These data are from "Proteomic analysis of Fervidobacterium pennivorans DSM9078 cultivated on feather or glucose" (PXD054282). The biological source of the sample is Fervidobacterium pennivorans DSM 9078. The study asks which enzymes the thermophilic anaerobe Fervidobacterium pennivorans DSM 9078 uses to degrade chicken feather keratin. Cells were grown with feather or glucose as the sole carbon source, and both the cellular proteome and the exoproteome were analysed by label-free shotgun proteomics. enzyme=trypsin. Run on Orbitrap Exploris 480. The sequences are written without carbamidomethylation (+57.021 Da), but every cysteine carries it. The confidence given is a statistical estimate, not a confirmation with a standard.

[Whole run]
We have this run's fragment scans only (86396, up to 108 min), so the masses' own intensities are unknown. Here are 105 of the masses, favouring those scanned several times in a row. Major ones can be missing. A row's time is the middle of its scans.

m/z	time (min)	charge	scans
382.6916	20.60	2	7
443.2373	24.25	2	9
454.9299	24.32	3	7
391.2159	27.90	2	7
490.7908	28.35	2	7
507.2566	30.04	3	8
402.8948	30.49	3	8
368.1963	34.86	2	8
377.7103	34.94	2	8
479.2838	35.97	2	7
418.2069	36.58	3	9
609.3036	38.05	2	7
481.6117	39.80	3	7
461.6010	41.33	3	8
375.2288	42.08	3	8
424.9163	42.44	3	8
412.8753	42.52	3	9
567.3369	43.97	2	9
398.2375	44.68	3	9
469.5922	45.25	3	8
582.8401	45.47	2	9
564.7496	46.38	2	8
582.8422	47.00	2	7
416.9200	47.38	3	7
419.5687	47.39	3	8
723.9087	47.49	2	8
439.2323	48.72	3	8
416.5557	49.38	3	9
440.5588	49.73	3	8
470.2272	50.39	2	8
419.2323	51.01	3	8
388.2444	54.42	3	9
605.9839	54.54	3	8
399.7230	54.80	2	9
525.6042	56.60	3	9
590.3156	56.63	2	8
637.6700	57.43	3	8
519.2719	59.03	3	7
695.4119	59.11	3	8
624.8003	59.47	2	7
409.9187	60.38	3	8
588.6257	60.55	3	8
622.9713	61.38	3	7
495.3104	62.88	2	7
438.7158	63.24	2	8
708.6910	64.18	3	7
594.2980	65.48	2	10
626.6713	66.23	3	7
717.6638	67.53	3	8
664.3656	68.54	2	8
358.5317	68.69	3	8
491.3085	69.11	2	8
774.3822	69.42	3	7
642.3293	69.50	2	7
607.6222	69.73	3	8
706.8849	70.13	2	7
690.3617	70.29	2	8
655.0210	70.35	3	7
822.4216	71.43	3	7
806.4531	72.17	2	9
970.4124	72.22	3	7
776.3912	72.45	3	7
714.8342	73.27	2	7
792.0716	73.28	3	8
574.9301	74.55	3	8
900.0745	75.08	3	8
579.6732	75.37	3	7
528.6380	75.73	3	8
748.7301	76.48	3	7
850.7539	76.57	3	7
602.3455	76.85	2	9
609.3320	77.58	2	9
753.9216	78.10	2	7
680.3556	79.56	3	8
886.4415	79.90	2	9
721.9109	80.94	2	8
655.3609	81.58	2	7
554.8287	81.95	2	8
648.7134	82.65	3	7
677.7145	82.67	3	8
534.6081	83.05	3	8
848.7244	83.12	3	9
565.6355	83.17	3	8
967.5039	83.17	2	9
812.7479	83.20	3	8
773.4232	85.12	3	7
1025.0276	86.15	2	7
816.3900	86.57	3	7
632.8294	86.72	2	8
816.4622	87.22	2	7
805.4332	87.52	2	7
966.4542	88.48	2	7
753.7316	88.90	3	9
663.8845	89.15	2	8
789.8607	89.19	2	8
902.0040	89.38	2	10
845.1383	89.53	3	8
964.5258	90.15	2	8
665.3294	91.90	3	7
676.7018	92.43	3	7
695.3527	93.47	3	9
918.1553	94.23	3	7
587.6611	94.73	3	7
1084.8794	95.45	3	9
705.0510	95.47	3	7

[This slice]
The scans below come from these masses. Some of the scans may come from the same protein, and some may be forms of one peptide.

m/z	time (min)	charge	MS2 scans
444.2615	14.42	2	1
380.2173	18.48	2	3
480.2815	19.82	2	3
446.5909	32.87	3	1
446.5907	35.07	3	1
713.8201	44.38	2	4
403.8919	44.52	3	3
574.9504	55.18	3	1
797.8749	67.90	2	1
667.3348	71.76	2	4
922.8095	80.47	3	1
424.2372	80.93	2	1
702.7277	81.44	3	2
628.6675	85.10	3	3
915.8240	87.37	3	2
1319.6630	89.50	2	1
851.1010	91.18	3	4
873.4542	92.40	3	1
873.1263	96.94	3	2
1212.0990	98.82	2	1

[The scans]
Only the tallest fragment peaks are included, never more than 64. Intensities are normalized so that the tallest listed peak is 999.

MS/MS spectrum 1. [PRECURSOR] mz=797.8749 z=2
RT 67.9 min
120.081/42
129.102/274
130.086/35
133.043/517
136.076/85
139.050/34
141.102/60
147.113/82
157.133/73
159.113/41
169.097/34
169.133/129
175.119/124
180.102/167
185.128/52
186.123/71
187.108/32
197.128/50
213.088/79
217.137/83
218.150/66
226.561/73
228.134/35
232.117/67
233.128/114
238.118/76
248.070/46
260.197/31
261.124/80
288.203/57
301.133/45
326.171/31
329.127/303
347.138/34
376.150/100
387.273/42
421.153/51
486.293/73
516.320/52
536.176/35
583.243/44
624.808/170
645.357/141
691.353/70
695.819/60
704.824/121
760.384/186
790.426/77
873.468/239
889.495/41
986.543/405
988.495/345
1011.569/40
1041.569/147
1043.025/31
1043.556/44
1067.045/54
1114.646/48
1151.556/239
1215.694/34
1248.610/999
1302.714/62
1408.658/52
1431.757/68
Assignments: immonium C(cam) (133.043), immonium Y (136.076), a(2) (159.113), b(2)-H2O (169.097), y(1) (175.119), b(2) (187.108), PY-CO internal (233.128), SC internal (248.070), PY internal (261.124), y(2) (288.203), b(3)-H2O (329.127), b(3) (347.138), PYD internal (376.150), y(3) (387.273), CPY internal (421.153), y(10)²⁺ (624.808), y(5) (645.357), y(11)-H2O²⁺ (695.819), y(11)²⁺ (704.824), y(6) (760.384), y(7) (873.468), y(8) (988.495), y(9) (1151.556), y(10) (1248.610)
Sequence: VSCPYDLDEEVLR
Probability: 99%

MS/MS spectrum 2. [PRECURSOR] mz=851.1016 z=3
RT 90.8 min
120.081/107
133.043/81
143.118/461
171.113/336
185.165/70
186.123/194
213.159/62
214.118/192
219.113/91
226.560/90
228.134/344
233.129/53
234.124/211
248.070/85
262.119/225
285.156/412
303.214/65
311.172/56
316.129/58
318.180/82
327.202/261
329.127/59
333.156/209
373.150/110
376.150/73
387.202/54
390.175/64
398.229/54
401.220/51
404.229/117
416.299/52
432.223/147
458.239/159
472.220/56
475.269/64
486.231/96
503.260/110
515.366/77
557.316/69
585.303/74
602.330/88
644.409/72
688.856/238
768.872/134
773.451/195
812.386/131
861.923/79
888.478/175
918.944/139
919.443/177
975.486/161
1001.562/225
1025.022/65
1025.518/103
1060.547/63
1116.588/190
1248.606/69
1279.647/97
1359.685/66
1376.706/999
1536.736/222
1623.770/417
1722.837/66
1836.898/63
Assignments: immonium F (120.081), immonium C(cam) (133.043), a(2) (143.118), b(2) (171.113), VI-CO internal (185.165), NV-CO internal (186.123), VI internal (213.159), NV internal (214.118), FA internal (219.113), LN internal (228.134), NF-CO internal (234.124), SC internal (248.070), NF internal (262.119), b(3) (285.156), y(2) (303.214), FAV internal (318.180), VIN internal (327.202), NFA internal (333.156), PYD internal (376.150), a(4) (404.229), y(3) (416.299), b(4) (432.223), a(5) (475.269), b(5)-NH3 (486.231), b(5) (503.260), y(4) (515.366), b(6)-NH3 (585.303), b(6) (602.330), y(5) (644.409), y(11)²⁺ (688.856), y(12)²⁺ (768.872), y(6) (773.451), y(13)²⁺ (812.386), y(14)²⁺ (861.923), y(7) (888.478), y(15)²⁺ (918.944), y(15)²⁺ iso1 (919.443), y(16)²⁺ (975.486), y(8) (1001.562), y(17)²⁺ (1025.022), y(17)²⁺ iso1 (1025.518), y(18)²⁺ (1060.547), y(9) (1116.588), y(10) (1279.647), y(11)-NH3 (1359.685), y(11) (1376.706), y(12) (1536.736), y(13) (1623.770), y(14) (1722.837)
Sequence: GLNFAVINVSCPYDLDEEVLRK
Probability: 99%

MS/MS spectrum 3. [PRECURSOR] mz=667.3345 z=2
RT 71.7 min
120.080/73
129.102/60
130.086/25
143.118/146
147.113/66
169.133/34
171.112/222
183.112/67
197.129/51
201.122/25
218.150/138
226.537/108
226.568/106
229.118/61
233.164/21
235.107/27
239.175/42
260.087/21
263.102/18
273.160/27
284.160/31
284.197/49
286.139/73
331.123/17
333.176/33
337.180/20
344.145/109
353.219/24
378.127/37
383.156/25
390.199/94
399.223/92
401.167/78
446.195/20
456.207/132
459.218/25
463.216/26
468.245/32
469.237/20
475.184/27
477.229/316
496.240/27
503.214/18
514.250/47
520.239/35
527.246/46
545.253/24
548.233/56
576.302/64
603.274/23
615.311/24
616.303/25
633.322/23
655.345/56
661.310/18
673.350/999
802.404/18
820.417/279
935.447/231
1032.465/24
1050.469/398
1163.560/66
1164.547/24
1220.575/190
Assignments: immonium F (120.080), y(1)-H2O (129.102), y(1)-NH3 (130.086), a(2) (143.118), y(1) (147.113), PV-CO internal (169.133), b(2) (171.112), PV internal (197.129), y(2)-NH3 (201.122), y(2) (218.150), LD internal (229.118), DF-CO internal (235.107), SGD internal (260.087), DF internal (263.102), PVS internal (284.160), b(3) (284.197), GLD internal (286.139), SGDA internal (331.123), y(3) (333.176), y(7)²⁺ (337.180), LDD internal (344.145), DDF internal (378.127), y(4) (390.199), b(4) (399.223), GLDD internal (401.167), PVSGD internal (456.207), y(5)-H2O (459.218), DDFP internal (475.184), y(5) (477.229), b(5)-H2O (496.240), b(5) (514.250), PVSGDA internal (527.246), y(6) (576.302), y(7)-H2O (655.345), y(7) (673.350), y(8)-H2O (802.404), y(8) (820.417), y(9) (935.447), y(10)-H2O (1032.465), y(10) (1050.469), y(11) (1163.560), y(12) (1220.575)
Sequence: LGLDDFPVSGDAK
Probability: 99%

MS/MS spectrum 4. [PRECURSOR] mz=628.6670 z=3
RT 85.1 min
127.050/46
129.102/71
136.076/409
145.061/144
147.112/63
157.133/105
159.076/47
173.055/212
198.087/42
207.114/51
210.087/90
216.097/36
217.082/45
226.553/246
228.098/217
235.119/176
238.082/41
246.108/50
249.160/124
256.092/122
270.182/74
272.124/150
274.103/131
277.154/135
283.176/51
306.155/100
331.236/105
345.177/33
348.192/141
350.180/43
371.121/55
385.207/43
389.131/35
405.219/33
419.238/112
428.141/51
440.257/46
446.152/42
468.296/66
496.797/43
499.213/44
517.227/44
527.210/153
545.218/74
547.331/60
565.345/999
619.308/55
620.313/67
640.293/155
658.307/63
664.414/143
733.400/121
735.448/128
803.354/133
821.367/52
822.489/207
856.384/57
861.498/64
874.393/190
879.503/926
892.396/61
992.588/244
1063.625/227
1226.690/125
Assignments: y(1)-H2O (129.102), immonium Y (136.076), a(2) (145.061), y(1) (147.112), GT internal (159.076), b(2) (173.055), GSA-H2O internal (198.087), GSA internal (216.097), TD internal (217.082), PH internal (235.119), a(3) (246.108), IY-CO internal (249.160), b(3)-H2O (256.092), GVI internal (270.182), DGV internal (272.124), b(3) (274.103), IY internal (277.154), y(5)²⁺ (283.176), PHA internal (306.155), y(3) (331.236), IYA internal (348.192), b(4)-H2O (371.121), DGVI internal (385.207), b(4) (389.131), PHAL internal (419.238), b(5)-H2O (428.141), y(9)²⁺ (440.257), b(5) (446.152), y(4) (468.296), y(10)²⁺ (496.797), a(6) (517.227), b(6)-H2O (527.210), b(6) (545.218), y(5) (565.345), b(7)-H2O (640.293), b(7) (658.307), y(6) (664.414), y(7) (735.448), b(8)-H2O (803.354), b(8) (821.367), y(8) (822.489), y(9)-H2O (861.498), b(9)-H2O (874.393), y(9) (879.503), b(9) (892.396), y(10) (992.588), y(11) (1063.625), y(12) (1226.690)
Sequence: DGTDGVIYAIGSAVPHALK
Probability: 99%

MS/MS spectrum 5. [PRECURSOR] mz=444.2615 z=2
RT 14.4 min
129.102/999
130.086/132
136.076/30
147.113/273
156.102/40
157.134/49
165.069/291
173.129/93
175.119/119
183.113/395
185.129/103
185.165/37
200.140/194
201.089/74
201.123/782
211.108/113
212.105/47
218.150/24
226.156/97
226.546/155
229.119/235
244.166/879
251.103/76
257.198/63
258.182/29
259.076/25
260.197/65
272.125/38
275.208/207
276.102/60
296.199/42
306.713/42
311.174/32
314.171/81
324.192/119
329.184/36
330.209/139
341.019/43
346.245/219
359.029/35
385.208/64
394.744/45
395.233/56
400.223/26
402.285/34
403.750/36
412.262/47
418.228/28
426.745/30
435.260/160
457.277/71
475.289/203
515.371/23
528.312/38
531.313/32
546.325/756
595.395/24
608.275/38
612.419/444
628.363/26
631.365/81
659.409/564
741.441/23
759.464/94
Assignments: y(1)-H2O (129.102), y(1)-NH3 (130.086), y(1) (147.113), IA-CO internal (157.134), IA internal (185.129), AK internal (200.140), AE internal (201.089), a(2) (201.123), b(2)-H2O (211.108), b(2) (229.119), y(2)-H2O (257.198), y(2)-NH3 (258.182), AEA internal (272.125), y(2) (275.208), EAK-H2O internal (311.174), IAE internal (314.171), b(3)-H2O (324.192), EAK internal (329.184), y(6)²⁺ (330.209), y(3) (346.245), IAEA internal (385.208), b(4)-H2O (395.233), precursor-H2O²⁺ (435.260), y(4)-H2O (457.277), y(4) (475.289), y(5)-H2O (528.312), y(5) (546.325), y(6) (659.409)
Sequence: EVIAEAKK
Probability: 98%

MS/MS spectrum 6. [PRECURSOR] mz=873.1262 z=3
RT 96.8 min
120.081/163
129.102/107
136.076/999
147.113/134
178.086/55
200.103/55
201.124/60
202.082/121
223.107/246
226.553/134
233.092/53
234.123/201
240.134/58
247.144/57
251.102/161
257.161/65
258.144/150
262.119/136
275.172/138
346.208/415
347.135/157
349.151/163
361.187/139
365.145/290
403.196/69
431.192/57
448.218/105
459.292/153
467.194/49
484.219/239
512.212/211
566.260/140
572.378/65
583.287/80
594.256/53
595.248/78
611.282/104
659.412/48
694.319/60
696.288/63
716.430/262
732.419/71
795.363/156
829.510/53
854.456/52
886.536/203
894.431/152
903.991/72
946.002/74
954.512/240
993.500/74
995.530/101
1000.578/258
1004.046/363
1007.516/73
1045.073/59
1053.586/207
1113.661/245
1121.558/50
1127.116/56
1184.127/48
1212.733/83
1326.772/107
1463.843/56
Assignments: immonium F (120.081), y(1)-H2O (129.102), immonium Y (136.076), y(1) (147.113), AQ internal (200.103), VT internal (201.124), SN internal (202.082), a(2) (223.107), b(2)-H2O (233.092), NF-CO internal (234.123), FV internal (247.144), b(2) (251.102), y(2)-H2O (257.161), y(2)-NH3 (258.144), NF internal (262.119), y(2) (275.172), y(3) (346.208), b(3)-H2O (347.135), SNF internal (349.151), NFV internal (361.187), b(3) (365.145), SNFV internal (448.218), y(4) (459.292), a(4) (484.219), b(4) (512.212), y(5) (572.378), a(5) (583.287), b(5)-NH3 (594.256), b(5) (611.282), y(6) (659.412), b(12)-H2O²⁺ (694.319), y(7) (716.430), y(14)²⁺ (732.419), y(8) (829.510), y(16)²⁺ (854.456), y(9) (886.536), y(17)²⁺ (903.991), y(18)-NH3²⁺ (946.002), y(18)²⁺ (954.512), y(19)-NH3²⁺ (995.530), y(10) (1000.578), y(19)²⁺ (1004.046), y(20)-NH3²⁺ (1045.073), y(20)²⁺ (1053.586), y(11) (1113.661), y(21)²⁺ (1127.116), y(22)²⁺ (1184.127), y(12) (1212.733), y(13) (1326.772), y(14) (1463.843)
Sequence: YSNFVVTVEDHNVLNGLGSLIAQK
Probability: 99%

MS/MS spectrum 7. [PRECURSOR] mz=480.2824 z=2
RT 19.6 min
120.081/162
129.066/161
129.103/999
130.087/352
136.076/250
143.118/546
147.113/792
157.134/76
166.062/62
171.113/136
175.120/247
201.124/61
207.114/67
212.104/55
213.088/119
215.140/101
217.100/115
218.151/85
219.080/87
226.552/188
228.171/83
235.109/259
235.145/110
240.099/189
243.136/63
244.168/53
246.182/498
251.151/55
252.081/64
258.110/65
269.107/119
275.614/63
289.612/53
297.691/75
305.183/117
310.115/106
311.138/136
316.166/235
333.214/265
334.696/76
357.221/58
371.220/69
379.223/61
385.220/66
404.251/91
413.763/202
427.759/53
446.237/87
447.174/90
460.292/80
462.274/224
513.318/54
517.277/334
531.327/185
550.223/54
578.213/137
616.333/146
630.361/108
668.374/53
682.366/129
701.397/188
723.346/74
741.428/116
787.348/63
Assignments: no assignments
Sequence: unassigned

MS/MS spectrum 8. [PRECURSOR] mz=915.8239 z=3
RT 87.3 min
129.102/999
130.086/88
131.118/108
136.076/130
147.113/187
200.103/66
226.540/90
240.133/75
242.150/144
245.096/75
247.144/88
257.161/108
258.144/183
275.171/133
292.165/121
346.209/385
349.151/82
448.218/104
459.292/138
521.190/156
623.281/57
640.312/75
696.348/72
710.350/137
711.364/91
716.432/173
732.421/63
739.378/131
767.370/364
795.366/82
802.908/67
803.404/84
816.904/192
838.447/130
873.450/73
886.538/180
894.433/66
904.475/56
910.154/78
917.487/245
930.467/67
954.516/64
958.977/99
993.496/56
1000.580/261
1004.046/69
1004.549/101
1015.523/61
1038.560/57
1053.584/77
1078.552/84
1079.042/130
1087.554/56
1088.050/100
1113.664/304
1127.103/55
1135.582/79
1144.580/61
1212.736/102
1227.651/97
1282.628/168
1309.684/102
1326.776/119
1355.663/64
Relative to scan 6, this peptide measures about 128.09 Da heavier. Recurring here: scan 6's y(11), y(12), y(13), y(14)²⁺, y(18)²⁺, y(19)²⁺, y(20)²⁺ and y(21)²⁺. Moved by the same mass: that scan's b(4) to 640.312 (b(5) here), b(5) to 739.378 (b(6) here).
Assignments: y(1)-H2O (129.102), y(1)-NH3 (130.086), immonium Y (136.076), y(1) (147.113), AQ internal (200.103), FV internal (247.144), y(2)-H2O (257.161), y(2)-NH3 (258.144), y(2) (275.171), b(2) (292.165), y(3) (346.209), SNF internal (349.151), SNFV internal (448.218), y(4) (459.292), b(5)-NH3 (623.281), b(5) (640.312), b(12)²⁺ (710.350), y(7) (716.432), y(14)²⁺ (732.421), b(6) (739.378), b(13)²⁺ (767.370), b(14)²⁺ (816.904), b(7) (838.447), b(15)²⁺ (873.450), y(9) (886.538), precursor-NH3³⁺ (910.154), b(16)²⁺ (930.467), y(18)²⁺ (954.516), b(17)²⁺ (958.977), y(10) (1000.580), y(19)²⁺ (1004.046), y(19)²⁺ iso1 (1004.549), b(18)²⁺ (1015.523), b(9) (1038.560), y(20)²⁺ (1053.584), b(20)-H2O²⁺ (1078.552), b(20)-NH3²⁺ (1079.042), b(20)²⁺ (1087.554), b(20)²⁺ iso1 (1088.050), y(11) (1113.664), y(21)²⁺ (1127.103), b(21)-NH3²⁺ (1135.582), y(12) (1212.736), y(23)²⁺ (1227.651), b(11) (1282.628), y(13) (1326.776)
Sequence: KYSNFVVTVEDHNVLNGLGSLIAQK
Probability: 99%

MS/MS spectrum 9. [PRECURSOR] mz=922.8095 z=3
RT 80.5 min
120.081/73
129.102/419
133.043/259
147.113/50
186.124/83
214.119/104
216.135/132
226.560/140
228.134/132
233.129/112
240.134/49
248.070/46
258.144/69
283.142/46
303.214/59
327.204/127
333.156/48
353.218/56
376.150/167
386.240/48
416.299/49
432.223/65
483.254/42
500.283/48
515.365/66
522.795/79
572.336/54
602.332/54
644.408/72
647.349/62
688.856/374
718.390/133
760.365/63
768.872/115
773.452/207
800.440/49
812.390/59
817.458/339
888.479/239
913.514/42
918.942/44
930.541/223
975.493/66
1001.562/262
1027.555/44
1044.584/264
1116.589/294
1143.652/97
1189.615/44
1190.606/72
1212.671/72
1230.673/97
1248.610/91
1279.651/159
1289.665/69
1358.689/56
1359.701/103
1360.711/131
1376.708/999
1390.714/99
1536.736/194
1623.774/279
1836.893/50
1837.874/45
Compared with scan 2, the neutral mass is about 215.12 Da heavier. Recurring here: scan 2's y(11), y(11)²⁺, y(12), y(12)²⁺, y(13), y(13)²⁺, y(15)²⁺ and y(16)²⁺. Moved by the same mass: scan 2's b(2) to 386.240 (b(4) here), b(3) to 500.283 (b(5) here), b(4) to 647.349 (b(6) here), b(5) to 718.390 (b(7) here), b(6) to 817.458 (b(8) here).
Assignments: immonium F (120.081), y(1)-H2O (129.102), immonium C(cam) (133.043), y(1) (147.113), KG internal (186.124), NV internal (214.119), b(2) (216.135), LN internal (228.134), SC internal (248.070), y(2) (303.214), VIN internal (327.204), NFA internal (333.156), PYD internal (376.150), b(4) (386.240), y(3) (416.299), GLNF internal (432.223), b(5)-NH3 (483.254), b(5) (500.283), y(4) (515.365), b(10)²⁺ (522.795), b(11)²⁺ (572.336), y(5) (644.408), b(6) (647.349), y(11)²⁺ (688.856), b(7) (718.390), y(12)-NH3²⁺ (760.365), y(12)²⁺ (768.872), y(6) (773.452), y(13)²⁺ (812.390), b(8) (817.458), y(7) (888.479), b(9)-NH3 (913.514), y(15)²⁺ (918.942), b(9) (930.541), y(16)²⁺ (975.493), y(8) (1001.562), b(10)-NH3 (1027.555), b(10) (1044.584), y(9) (1116.589), b(11) (1143.652), b(12)-H2O (1212.671), b(12) (1230.673), y(10) (1279.651), y(11)-H2O (1358.689), y(11) (1376.708), b(13) (1390.714), y(12) (1536.736), y(13) (1623.774), y(15) (1836.893)
Sequence: SKGLNFAVINVSCPYDLDEEVLRK
Probability: 99%

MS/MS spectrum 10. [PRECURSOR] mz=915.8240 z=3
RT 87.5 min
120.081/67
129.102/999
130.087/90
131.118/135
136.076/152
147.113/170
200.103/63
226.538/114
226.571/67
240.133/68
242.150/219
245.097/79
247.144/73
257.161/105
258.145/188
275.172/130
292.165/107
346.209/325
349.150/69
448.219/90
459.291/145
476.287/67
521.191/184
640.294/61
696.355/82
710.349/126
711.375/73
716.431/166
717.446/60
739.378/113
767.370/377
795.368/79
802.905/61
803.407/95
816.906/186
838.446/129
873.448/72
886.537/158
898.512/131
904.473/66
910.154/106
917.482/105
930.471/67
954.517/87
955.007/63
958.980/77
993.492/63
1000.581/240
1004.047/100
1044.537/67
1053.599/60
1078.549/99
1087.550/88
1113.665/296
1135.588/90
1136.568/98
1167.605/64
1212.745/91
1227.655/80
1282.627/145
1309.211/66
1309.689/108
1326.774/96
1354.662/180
Same precursor as scan 8 and at about the same time. Shared peaks include scan 8's y(7), y(9), y(10), y(11), y(13), y(18)²⁺, y(19)²⁺ and y(23)²⁺.
Assignments: immonium F (120.081), y(1)-H2O (129.102), y(1)-NH3 (130.087), immonium Y (136.076), y(1) (147.113), AQ internal (200.103), FV internal (247.144), y(2)-H2O (257.161), y(2)-NH3 (258.145), y(2) (275.172), b(2) (292.165), y(3) (346.209), SNF internal (349.150), SNFV internal (448.219), y(4) (459.291), b(12)²⁺ (710.349), y(7) (716.431), b(6) (739.378), b(13)²⁺ (767.370), b(14)²⁺ (816.906), b(7) (838.446), b(15)²⁺ (873.448), y(9) (886.537), precursor-NH3³⁺ (910.154), b(16)²⁺ (930.471), y(18)²⁺ (954.517), b(17)²⁺ (958.980), y(10) (1000.581), y(19)²⁺ (1004.047), b(20)-H2O²⁺ (1078.549), b(20)²⁺ (1087.550), y(11) (1113.665), b(21)-NH3²⁺ (1135.588), b(10) (1167.605), y(23)²⁺ (1227.655), b(11) (1282.627), y(13) (1326.774)
Sequence: KYSNFVVTVEDHNVLNGLGSLIAQK
Probability: 99%

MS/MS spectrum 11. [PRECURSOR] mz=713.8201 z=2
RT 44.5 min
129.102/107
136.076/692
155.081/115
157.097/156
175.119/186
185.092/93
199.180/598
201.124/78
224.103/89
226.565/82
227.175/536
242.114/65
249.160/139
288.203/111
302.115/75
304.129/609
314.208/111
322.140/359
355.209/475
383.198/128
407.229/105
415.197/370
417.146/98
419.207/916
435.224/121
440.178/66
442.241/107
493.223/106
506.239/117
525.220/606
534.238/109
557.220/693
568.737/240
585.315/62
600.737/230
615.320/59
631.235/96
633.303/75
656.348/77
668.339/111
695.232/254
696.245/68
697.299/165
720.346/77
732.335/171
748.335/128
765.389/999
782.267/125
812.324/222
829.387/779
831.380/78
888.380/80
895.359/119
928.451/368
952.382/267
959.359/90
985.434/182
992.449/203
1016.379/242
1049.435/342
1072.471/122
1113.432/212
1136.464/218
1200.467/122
Assignments: no assignments
Sequence: unassigned
Some peaks fit a peptide that may have been co-isolated: GTYIYPPEPSM[Oxidation]R/2 at m/z 713.84, with y(1) (175.119), b(3) (322.140), b(4) (435.224), y(4) (506.239), y(6) (732.335), y(7) (829.387), y(8) (992.449)

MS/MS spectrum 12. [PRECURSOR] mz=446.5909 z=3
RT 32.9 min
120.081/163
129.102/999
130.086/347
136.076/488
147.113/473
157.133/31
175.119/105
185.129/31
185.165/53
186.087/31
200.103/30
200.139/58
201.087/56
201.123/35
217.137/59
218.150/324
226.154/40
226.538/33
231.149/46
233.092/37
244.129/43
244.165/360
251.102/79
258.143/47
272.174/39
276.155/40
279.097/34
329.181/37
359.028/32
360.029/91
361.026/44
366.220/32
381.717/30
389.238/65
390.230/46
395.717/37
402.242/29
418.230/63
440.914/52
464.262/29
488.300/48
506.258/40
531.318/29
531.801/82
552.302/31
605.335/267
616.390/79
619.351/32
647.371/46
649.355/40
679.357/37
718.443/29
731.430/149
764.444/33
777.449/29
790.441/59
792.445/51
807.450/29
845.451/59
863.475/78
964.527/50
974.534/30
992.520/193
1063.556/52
Assignments: immonium F (120.081), y(1)-H2O (129.102), y(1)-NH3 (130.086), y(1) (147.113), y(2)-H2O (200.139), y(2)-NH3 (201.123), y(2) (218.150), y(3)-H2O (329.181), b(6)-NH3²⁺ (395.717), y(4) (418.230), precursor-NH3³⁺ (440.914), y(5) (531.318), y(9)²⁺ (531.801), b(9)-NH3²⁺ (552.302), y(10)²⁺ (605.335), b(6) (807.450)
Sequence: KFFREVIAEAK
Probability: 99%

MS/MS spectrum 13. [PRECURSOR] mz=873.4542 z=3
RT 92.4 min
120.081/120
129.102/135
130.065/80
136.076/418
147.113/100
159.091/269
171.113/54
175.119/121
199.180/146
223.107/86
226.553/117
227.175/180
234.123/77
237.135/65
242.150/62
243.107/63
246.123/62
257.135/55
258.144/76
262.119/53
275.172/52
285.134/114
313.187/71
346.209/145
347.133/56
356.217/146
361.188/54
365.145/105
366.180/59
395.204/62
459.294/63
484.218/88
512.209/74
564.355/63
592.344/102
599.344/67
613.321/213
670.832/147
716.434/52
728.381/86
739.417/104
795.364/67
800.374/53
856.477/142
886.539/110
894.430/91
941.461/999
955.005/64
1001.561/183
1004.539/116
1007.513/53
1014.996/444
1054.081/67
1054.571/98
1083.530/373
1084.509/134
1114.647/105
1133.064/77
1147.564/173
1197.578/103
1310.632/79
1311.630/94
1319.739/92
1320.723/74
Relative to scan 6, the neutral mass is about 0.98 Da heavier. Recurring here: scan 6's b(3), b(4), y(1), y(2), y(3), y(4), y(7) and y(9). Moved by the same mass, divided by the ion's charge: scan 6's y(10) to 1001.561, y(11) to 1114.647, y(18)²⁺ to 955.005, y(19)²⁺ to 1004.539, y(20)²⁺ to 1054.081.
Assignments: immonium F (120.081), y(1)-H2O (129.102), immonium Y (136.076), y(1) (147.113), a(2) (223.107), y(2)-NH3 (258.144), y(2) (275.172), IAQ internal (313.187), y(3) (346.209), b(3)-H2O (347.133), NFV internal (361.188), b(3) (365.145), y(4) (459.294), a(4) (484.218), b(4) (512.209), y(7) (716.434), y(9) (886.539), y(18)²⁺ (955.005), y(10) (1001.561), y(19)²⁺ (1004.539), b(19)-H2O²⁺ (1014.996), y(20)²⁺ (1054.081), y(11) (1114.647)
Sequence: YSNFVVTVEDHNVLN[Deamidated]GLGSLIAQK
Probability: 99%

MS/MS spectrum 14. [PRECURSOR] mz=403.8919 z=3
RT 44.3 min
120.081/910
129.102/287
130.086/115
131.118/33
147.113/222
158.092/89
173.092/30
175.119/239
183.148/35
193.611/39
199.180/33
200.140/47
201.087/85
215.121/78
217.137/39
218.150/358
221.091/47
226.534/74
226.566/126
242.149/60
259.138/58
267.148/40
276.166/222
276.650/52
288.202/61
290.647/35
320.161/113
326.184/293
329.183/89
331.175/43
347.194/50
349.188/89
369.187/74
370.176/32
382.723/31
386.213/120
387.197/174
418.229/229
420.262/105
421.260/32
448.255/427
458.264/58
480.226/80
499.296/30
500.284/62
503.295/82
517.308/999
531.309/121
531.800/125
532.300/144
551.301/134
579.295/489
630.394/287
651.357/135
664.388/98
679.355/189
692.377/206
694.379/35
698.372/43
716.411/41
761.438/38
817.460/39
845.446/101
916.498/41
Relative to scan 12, the neutral mass is about 128.10 Da lighter. Recurring here: that scan's y(1), y(2), y(4), y(5) and y(9)²⁺. Shifted by that mass: that scan's b(6) to 679.355 (b(5) here).
Assignments: immonium F (120.081), y(1)-H2O (129.102), y(1)-NH3 (130.086), y(1) (147.113), y(2)-H2O (200.140), y(2) (218.150), a(2) (267.148), b(4)²⁺ (290.647), y(3)-H2O (329.183), b(5)-H2O²⁺ (331.175), y(3) (347.194), y(4) (418.229), y(8)²⁺ (458.264), y(5) (531.309), y(9)²⁺ (531.800), y(9)²⁺ iso1 (532.300), a(5) (651.357), b(5) (679.355)
Sequence: FFREVIAEAK
Probability: 99%
Further peaks fit a co-eluting peptide: KGYVMILQTR/3 at m/z 403.57, with y(1) (175.119), y(2) (276.166), b(3) (349.188), b(4) (448.255), y(4) (517.308), b(5) (579.295), y(5) (630.394), b(6) (692.377), y(6) (761.438)

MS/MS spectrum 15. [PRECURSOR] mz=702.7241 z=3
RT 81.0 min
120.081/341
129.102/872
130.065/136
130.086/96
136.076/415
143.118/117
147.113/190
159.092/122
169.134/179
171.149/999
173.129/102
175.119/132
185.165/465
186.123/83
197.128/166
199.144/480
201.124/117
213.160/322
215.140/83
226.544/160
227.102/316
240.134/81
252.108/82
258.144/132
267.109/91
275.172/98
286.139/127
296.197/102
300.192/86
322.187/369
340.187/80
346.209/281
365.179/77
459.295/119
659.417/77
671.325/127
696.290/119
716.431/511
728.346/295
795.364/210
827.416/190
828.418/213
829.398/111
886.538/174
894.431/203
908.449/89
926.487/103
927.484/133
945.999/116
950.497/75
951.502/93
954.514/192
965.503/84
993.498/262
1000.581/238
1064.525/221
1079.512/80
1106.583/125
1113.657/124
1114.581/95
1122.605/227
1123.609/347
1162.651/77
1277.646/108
Against scan 6, the neutral mass is about 511.21 Da lighter. Recurring here: that scan's y(2), y(3), y(4), y(7), y(9), y(10), y(11) and y(18)²⁺.
Assignments: y(1)-H2O (129.102), y(1)-NH3 (130.086), y(1) (147.113), a(2) (171.149), b(2) (199.144), y(2)-NH3 (258.144), y(2) (275.172), b(3) (300.192), y(3) (346.209), y(4) (459.295), y(7) (716.431), y(9) (886.538), b(8) (894.431), y(18)-NH3²⁺ (945.999), y(18)²⁺ (954.514), a(9) (965.503), b(9) (993.498), y(10) (1000.581), b(10) (1106.583), y(11) (1113.657), b(12) (1277.646)
Sequence: VVTVEDHNVLNGLGSLIAQK
Probability: 99%

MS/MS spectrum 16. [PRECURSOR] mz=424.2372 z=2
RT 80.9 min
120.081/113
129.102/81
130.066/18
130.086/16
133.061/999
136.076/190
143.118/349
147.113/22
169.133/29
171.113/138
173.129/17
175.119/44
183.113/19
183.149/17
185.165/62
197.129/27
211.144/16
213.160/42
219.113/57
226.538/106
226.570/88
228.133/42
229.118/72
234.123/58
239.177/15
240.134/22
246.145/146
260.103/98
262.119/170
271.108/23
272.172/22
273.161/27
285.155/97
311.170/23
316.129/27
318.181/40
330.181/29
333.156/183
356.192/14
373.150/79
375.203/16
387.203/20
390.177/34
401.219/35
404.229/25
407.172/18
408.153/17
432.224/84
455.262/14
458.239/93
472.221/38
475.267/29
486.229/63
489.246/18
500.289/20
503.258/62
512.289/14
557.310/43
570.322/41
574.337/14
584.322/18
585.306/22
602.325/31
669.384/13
Compared with scan 2, the neutral mass is about 1703.82 Da lighter. Recurring here: that scan's b(2), b(3), b(4), b(5) and b(6).
Assignments: immonium F (120.081), y(1) (133.061), a(2) (143.118), b(2) (171.113), VI-CO internal (185.165), VI internal (213.160), FA internal (219.113), y(2)-H2O (228.133), y(2)-NH3 (229.118), NF-CO internal (234.123), y(2) (246.145), NF internal (262.119), b(3) (285.155), FAV internal (318.181), NFA internal (333.156), LNF internal (375.203), a(4) (404.229), b(4) (432.224), a(5) (475.267), b(5) (503.258), a(6) (574.337), b(6)-H2O (584.322), b(6)-NH3 (585.306), b(6) (602.325)
Sequence: GLNFAVIN
Probability: 98%

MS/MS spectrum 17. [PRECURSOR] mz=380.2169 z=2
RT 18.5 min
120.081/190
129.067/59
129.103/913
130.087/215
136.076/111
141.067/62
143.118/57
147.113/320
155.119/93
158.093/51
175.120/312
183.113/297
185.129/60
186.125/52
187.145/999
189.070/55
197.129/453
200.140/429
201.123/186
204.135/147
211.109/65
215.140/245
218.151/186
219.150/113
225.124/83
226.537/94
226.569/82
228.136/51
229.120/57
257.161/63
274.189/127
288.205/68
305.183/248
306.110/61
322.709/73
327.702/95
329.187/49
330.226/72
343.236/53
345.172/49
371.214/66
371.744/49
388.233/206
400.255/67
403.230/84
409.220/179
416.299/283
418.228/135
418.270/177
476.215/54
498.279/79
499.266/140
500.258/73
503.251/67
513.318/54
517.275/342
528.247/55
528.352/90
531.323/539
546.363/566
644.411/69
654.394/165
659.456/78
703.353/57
Assignments: y(1)-H2O (129.103), y(1)-NH3 (130.087), y(1) (147.113), y(2)-H2O (200.140), a(2) (201.123), b(2)-H2O (211.109), y(2) (218.151), b(2) (229.120), y(3)-H2O (329.187), precursor-H2O²⁺ (371.214), y(4) (418.228), y(5) (531.323)
Sequence: EVIAEAK
Probability: 35%
Next best: DLIVDGK (35%)
Different peptides fit this precursor.

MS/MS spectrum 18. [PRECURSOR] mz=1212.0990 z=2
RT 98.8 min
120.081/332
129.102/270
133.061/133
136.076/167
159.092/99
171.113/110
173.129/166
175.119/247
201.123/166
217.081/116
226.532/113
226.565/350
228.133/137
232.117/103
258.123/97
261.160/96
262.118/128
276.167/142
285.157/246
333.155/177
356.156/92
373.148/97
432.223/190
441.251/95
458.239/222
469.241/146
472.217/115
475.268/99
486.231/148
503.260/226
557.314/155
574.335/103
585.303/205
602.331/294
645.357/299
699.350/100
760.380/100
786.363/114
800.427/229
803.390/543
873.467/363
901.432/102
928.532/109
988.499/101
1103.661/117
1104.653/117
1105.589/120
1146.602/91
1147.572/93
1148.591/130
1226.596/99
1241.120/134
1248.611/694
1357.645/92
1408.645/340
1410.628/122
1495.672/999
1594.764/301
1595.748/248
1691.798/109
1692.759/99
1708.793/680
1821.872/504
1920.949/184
Relative to scan 2, this peptide measures about 128.10 Da lighter. Shared peaks include scan 2's b(2), b(3), b(4), b(5) and b(6). Moved by the same mass: scan 2's y(2) to 175.119 (y(1) here), y(6) to 645.357 (y(5) here), y(7) to 760.380 (y(6) here), y(8) to 873.467 (y(7) here), y(9) to 988.499 (y(8) here).
Assignments: immonium F (120.081), immonium Y (136.076), b(2) (171.113), y(1) (175.119), LN internal (228.133), NF internal (262.118), b(3) (285.157), NFA internal (333.155), b(4) (432.223), a(5) (475.268), b(5)-NH3 (486.231), b(5) (503.260), a(6) (574.335), b(6)-NH3 (585.303), b(6) (602.331), y(5) (645.357), y(6) (760.380), y(7) (873.467), b(9) (928.532), y(8) (988.499), y(10) (1248.611), y(11) (1408.645), y(12) (1495.672), y(13) (1594.764), y(14) (1708.793), y(15) (1821.872), y(16) (1920.949)
Sequence: GLNFAVINVSCPYDLDEEVLR
Probability: 99%

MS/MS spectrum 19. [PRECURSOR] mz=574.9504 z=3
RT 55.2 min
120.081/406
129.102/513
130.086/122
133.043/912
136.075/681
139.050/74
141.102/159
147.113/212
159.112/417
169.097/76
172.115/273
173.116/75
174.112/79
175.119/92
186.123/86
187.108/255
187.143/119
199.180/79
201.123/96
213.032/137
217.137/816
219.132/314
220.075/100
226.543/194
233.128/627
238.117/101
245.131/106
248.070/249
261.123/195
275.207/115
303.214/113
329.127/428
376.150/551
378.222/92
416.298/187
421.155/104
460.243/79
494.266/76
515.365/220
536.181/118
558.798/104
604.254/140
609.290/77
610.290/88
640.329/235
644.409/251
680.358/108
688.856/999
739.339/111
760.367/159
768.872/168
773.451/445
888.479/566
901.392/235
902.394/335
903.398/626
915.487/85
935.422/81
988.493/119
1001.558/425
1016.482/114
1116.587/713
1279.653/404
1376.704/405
Relative to scan 1, this peptide measures about 128.09 Da heavier. Recurring here: scan 1's b(2). Shifted by that mass: scan 1's y(1) to 303.214 (y(2) here), y(2) to 416.298 (y(3) here), y(3) to 515.365 (y(4) here), y(5) to 773.451 (y(6) here), y(6) to 888.479 (y(7) here).
Assignments: y(1)-H2O (129.102), y(1)-NH3 (130.086), immonium C(cam) (133.043), immonium Y (136.075), y(1) (147.113), a(2) (159.112), b(2)-H2O (169.097), b(2) (187.108), SC-CO internal (220.075), PY-CO internal (233.128), SC internal (248.070), PY internal (261.123), y(2) (303.214), b(3)-H2O (329.127), PYD internal (376.150), y(6)-H2O²⁺ (378.222), y(3) (416.298), CPY internal (421.155), y(4) (515.365), CPYD internal (536.181), y(9)²⁺ (558.798), y(10)²⁺ (640.329), y(5) (644.409), y(11)²⁺ (688.856), y(12)²⁺ (768.872), y(6) (773.451), y(7) (888.479), y(8) (1001.558), y(9) (1116.587), y(10) (1279.653), y(11) (1376.704)
Sequence: VSCPYDLDEEVLRK
Probability: 99%

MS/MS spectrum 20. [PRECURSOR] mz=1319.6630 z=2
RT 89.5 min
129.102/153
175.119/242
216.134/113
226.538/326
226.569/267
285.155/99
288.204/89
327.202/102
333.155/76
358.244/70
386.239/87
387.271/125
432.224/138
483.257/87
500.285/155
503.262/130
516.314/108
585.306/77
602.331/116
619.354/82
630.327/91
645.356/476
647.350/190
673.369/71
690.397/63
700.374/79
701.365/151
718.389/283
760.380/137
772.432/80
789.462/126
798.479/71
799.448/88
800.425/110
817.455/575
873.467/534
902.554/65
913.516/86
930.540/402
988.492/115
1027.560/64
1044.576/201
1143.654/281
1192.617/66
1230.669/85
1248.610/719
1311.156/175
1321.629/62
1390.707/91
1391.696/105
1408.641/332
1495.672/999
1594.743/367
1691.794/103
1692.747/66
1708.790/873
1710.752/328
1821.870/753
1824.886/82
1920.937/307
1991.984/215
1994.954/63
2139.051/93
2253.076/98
Against scan 9, the neutral mass is about 128.10 Da lighter. Shared peaks include scan 9's b(5), b(6), b(7), b(8), b(9), b(10), b(11) and b(13). Moved by the same mass: scan 9's y(2) to 175.119 (y(1) here), y(3) to 288.204 (y(2) here), y(4) to 387.271 (y(3) here), y(5) to 516.314 (y(4) here), y(6) to 645.356 (y(5) here).
Assignments: y(1) (175.119), b(2) (216.134), GLN internal (285.155), y(2) (288.204), VIN internal (327.202), NFA internal (333.155), a(4) (358.244), b(4) (386.239), y(3) (387.271), GLNF internal (432.224), b(5)-NH3 (483.257), b(5) (500.285), y(4) (516.314), a(6) (619.354), b(6)-NH3 (630.327), y(5) (645.356), b(6) (647.350), a(7) (690.397), b(7)-H2O (700.374), b(7)-NH3 (701.365), b(7) (718.389), y(6) (760.380), a(8) (789.462), b(8)-H2O (799.448), b(8)-NH3 (800.425), b(8) (817.455), y(7) (873.467), b(9)-NH3 (913.516), b(9) (930.540), y(8) (988.492), b(10)-NH3 (1027.560), b(10) (1044.576), b(11) (1143.654), y(10) (1248.610), precursor-NH3²⁺ (1311.156), b(13) (1390.707), y(11) (1408.641), y(12) (1495.672), y(13) (1594.743), y(14) (1708.790), y(15) (1821.870), y(16) (1920.937), y(17) (1991.984), y(18) (2139.051), y(19) (2253.076)
Sequence: SKGLNFAVINVSCPYDLDEEVLR
Probability: 95%

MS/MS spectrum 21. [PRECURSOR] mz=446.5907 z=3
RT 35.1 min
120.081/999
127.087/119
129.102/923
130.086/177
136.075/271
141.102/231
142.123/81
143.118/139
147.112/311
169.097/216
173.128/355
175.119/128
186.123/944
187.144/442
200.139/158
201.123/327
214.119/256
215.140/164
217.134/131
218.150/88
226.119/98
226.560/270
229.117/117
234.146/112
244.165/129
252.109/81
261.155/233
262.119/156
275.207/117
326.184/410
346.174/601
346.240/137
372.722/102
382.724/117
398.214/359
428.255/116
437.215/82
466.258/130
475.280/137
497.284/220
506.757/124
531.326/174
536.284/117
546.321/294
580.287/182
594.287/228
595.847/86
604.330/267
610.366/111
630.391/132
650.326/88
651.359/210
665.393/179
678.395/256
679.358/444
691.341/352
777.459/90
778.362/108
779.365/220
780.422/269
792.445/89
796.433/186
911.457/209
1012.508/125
Compared with scan 14, the neutral mass is about 128.10 Da heavier. Shared peaks include scan 14's b(5) and y(1). Moved by the same mass, divided by the ion's charge: scan 14's y(2) to 346.240 (y(3) here), y(3) to 475.280 (y(4) here), y(4) to 546.321 (y(5) here), y(9)²⁺ to 595.847 (y(10)²⁺ here).
Assignments: immonium F (120.081), y(1)-H2O (129.102), y(1)-NH3 (130.086), y(1) (147.112), y(2) (275.207), y(3) (346.240), y(4) (475.280), y(5) (546.321), b(4) (580.287), y(10)²⁺ (595.847), a(5) (651.359), b(5) (679.358), b(6) (792.445)
Sequence: FFREVIAEAKK
Probability: 99%
Further peaks fit a co-eluting peptide: NVLTDGEIVHNK/3 at m/z 446.91, with b(2) (214.119), y(2) (261.155), y(3) (398.214), y(4) (497.284), y(5) (610.366), y(7) (796.433), y(8) (911.457), y(9) (1012.508)

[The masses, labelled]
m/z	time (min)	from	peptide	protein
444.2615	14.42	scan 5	EVIAEAKK	secE
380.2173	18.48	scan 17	EVIAEAK (only a guess)	secE, if the peptide is right
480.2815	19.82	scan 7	unknown	-
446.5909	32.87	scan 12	KFFREVIAEAK	secE
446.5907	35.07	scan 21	FFREVIAEAKK	secE
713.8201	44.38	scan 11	unknown	-
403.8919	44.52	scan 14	FFREVIAEAK	secE
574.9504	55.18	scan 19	VSCPYDLDEEVLRK	Transketolase (H9UER5)
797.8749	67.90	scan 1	VSCPYDLDEEVLR	Transketolase (H9UER5)
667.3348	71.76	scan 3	LGLDDFPVSGDAK	Transketolase (H9UER5)
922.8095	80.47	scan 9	SKGLNFAVINVSCPYDLDEEVLRK	Transketolase (H9UER5)
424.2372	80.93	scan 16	GLNFAVIN	Transketolase (H9UER5)
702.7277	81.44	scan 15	VVTVEDHNVLNGLGSLIAQK	Transketolase (H9UER5)
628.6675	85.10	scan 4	DGTDGVIYAIGSAVPHALK	Transketolase (H9UER5)
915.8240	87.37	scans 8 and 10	KYSNFVVTVEDHNVLNGLGSLIAQK	Transketolase (H9UER5)
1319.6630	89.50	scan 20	SKGLNFAVINVSCPYDLDEEVLR	Transketolase (H9UER5)
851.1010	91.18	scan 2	GLNFAVINVSCPYDLDEEVLRK	Transketolase (H9UER5)
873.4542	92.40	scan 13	YSNFVVTVEDHNVLN[Deamidated]GLGSLIAQK	Transketolase (H9UER5)
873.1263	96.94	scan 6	YSNFVVTVEDHNVLNGLGSLIAQK	Transketolase (H9UER5)
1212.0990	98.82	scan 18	GLNFAVINVSCPYDLDEEVLR	Transketolase (H9UER5)

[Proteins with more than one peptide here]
- Scans 1, 2, 3, 4, 6, 8, 9, 10, 13, 15, 16, 18, 19 and 20: 12 peptides of Transketolase (Ferpe_1960, H9UER5). These scans cover residues 501-519, 526-573 and 587-599 of its 621 residues.
- Scans 5, 12, 14 and 21: 4 peptides of Protein translocase subunit SecE (secE, H9UCM9). These scans cover residues 6-17 of its 62 residues. Scan 17 may belong here too.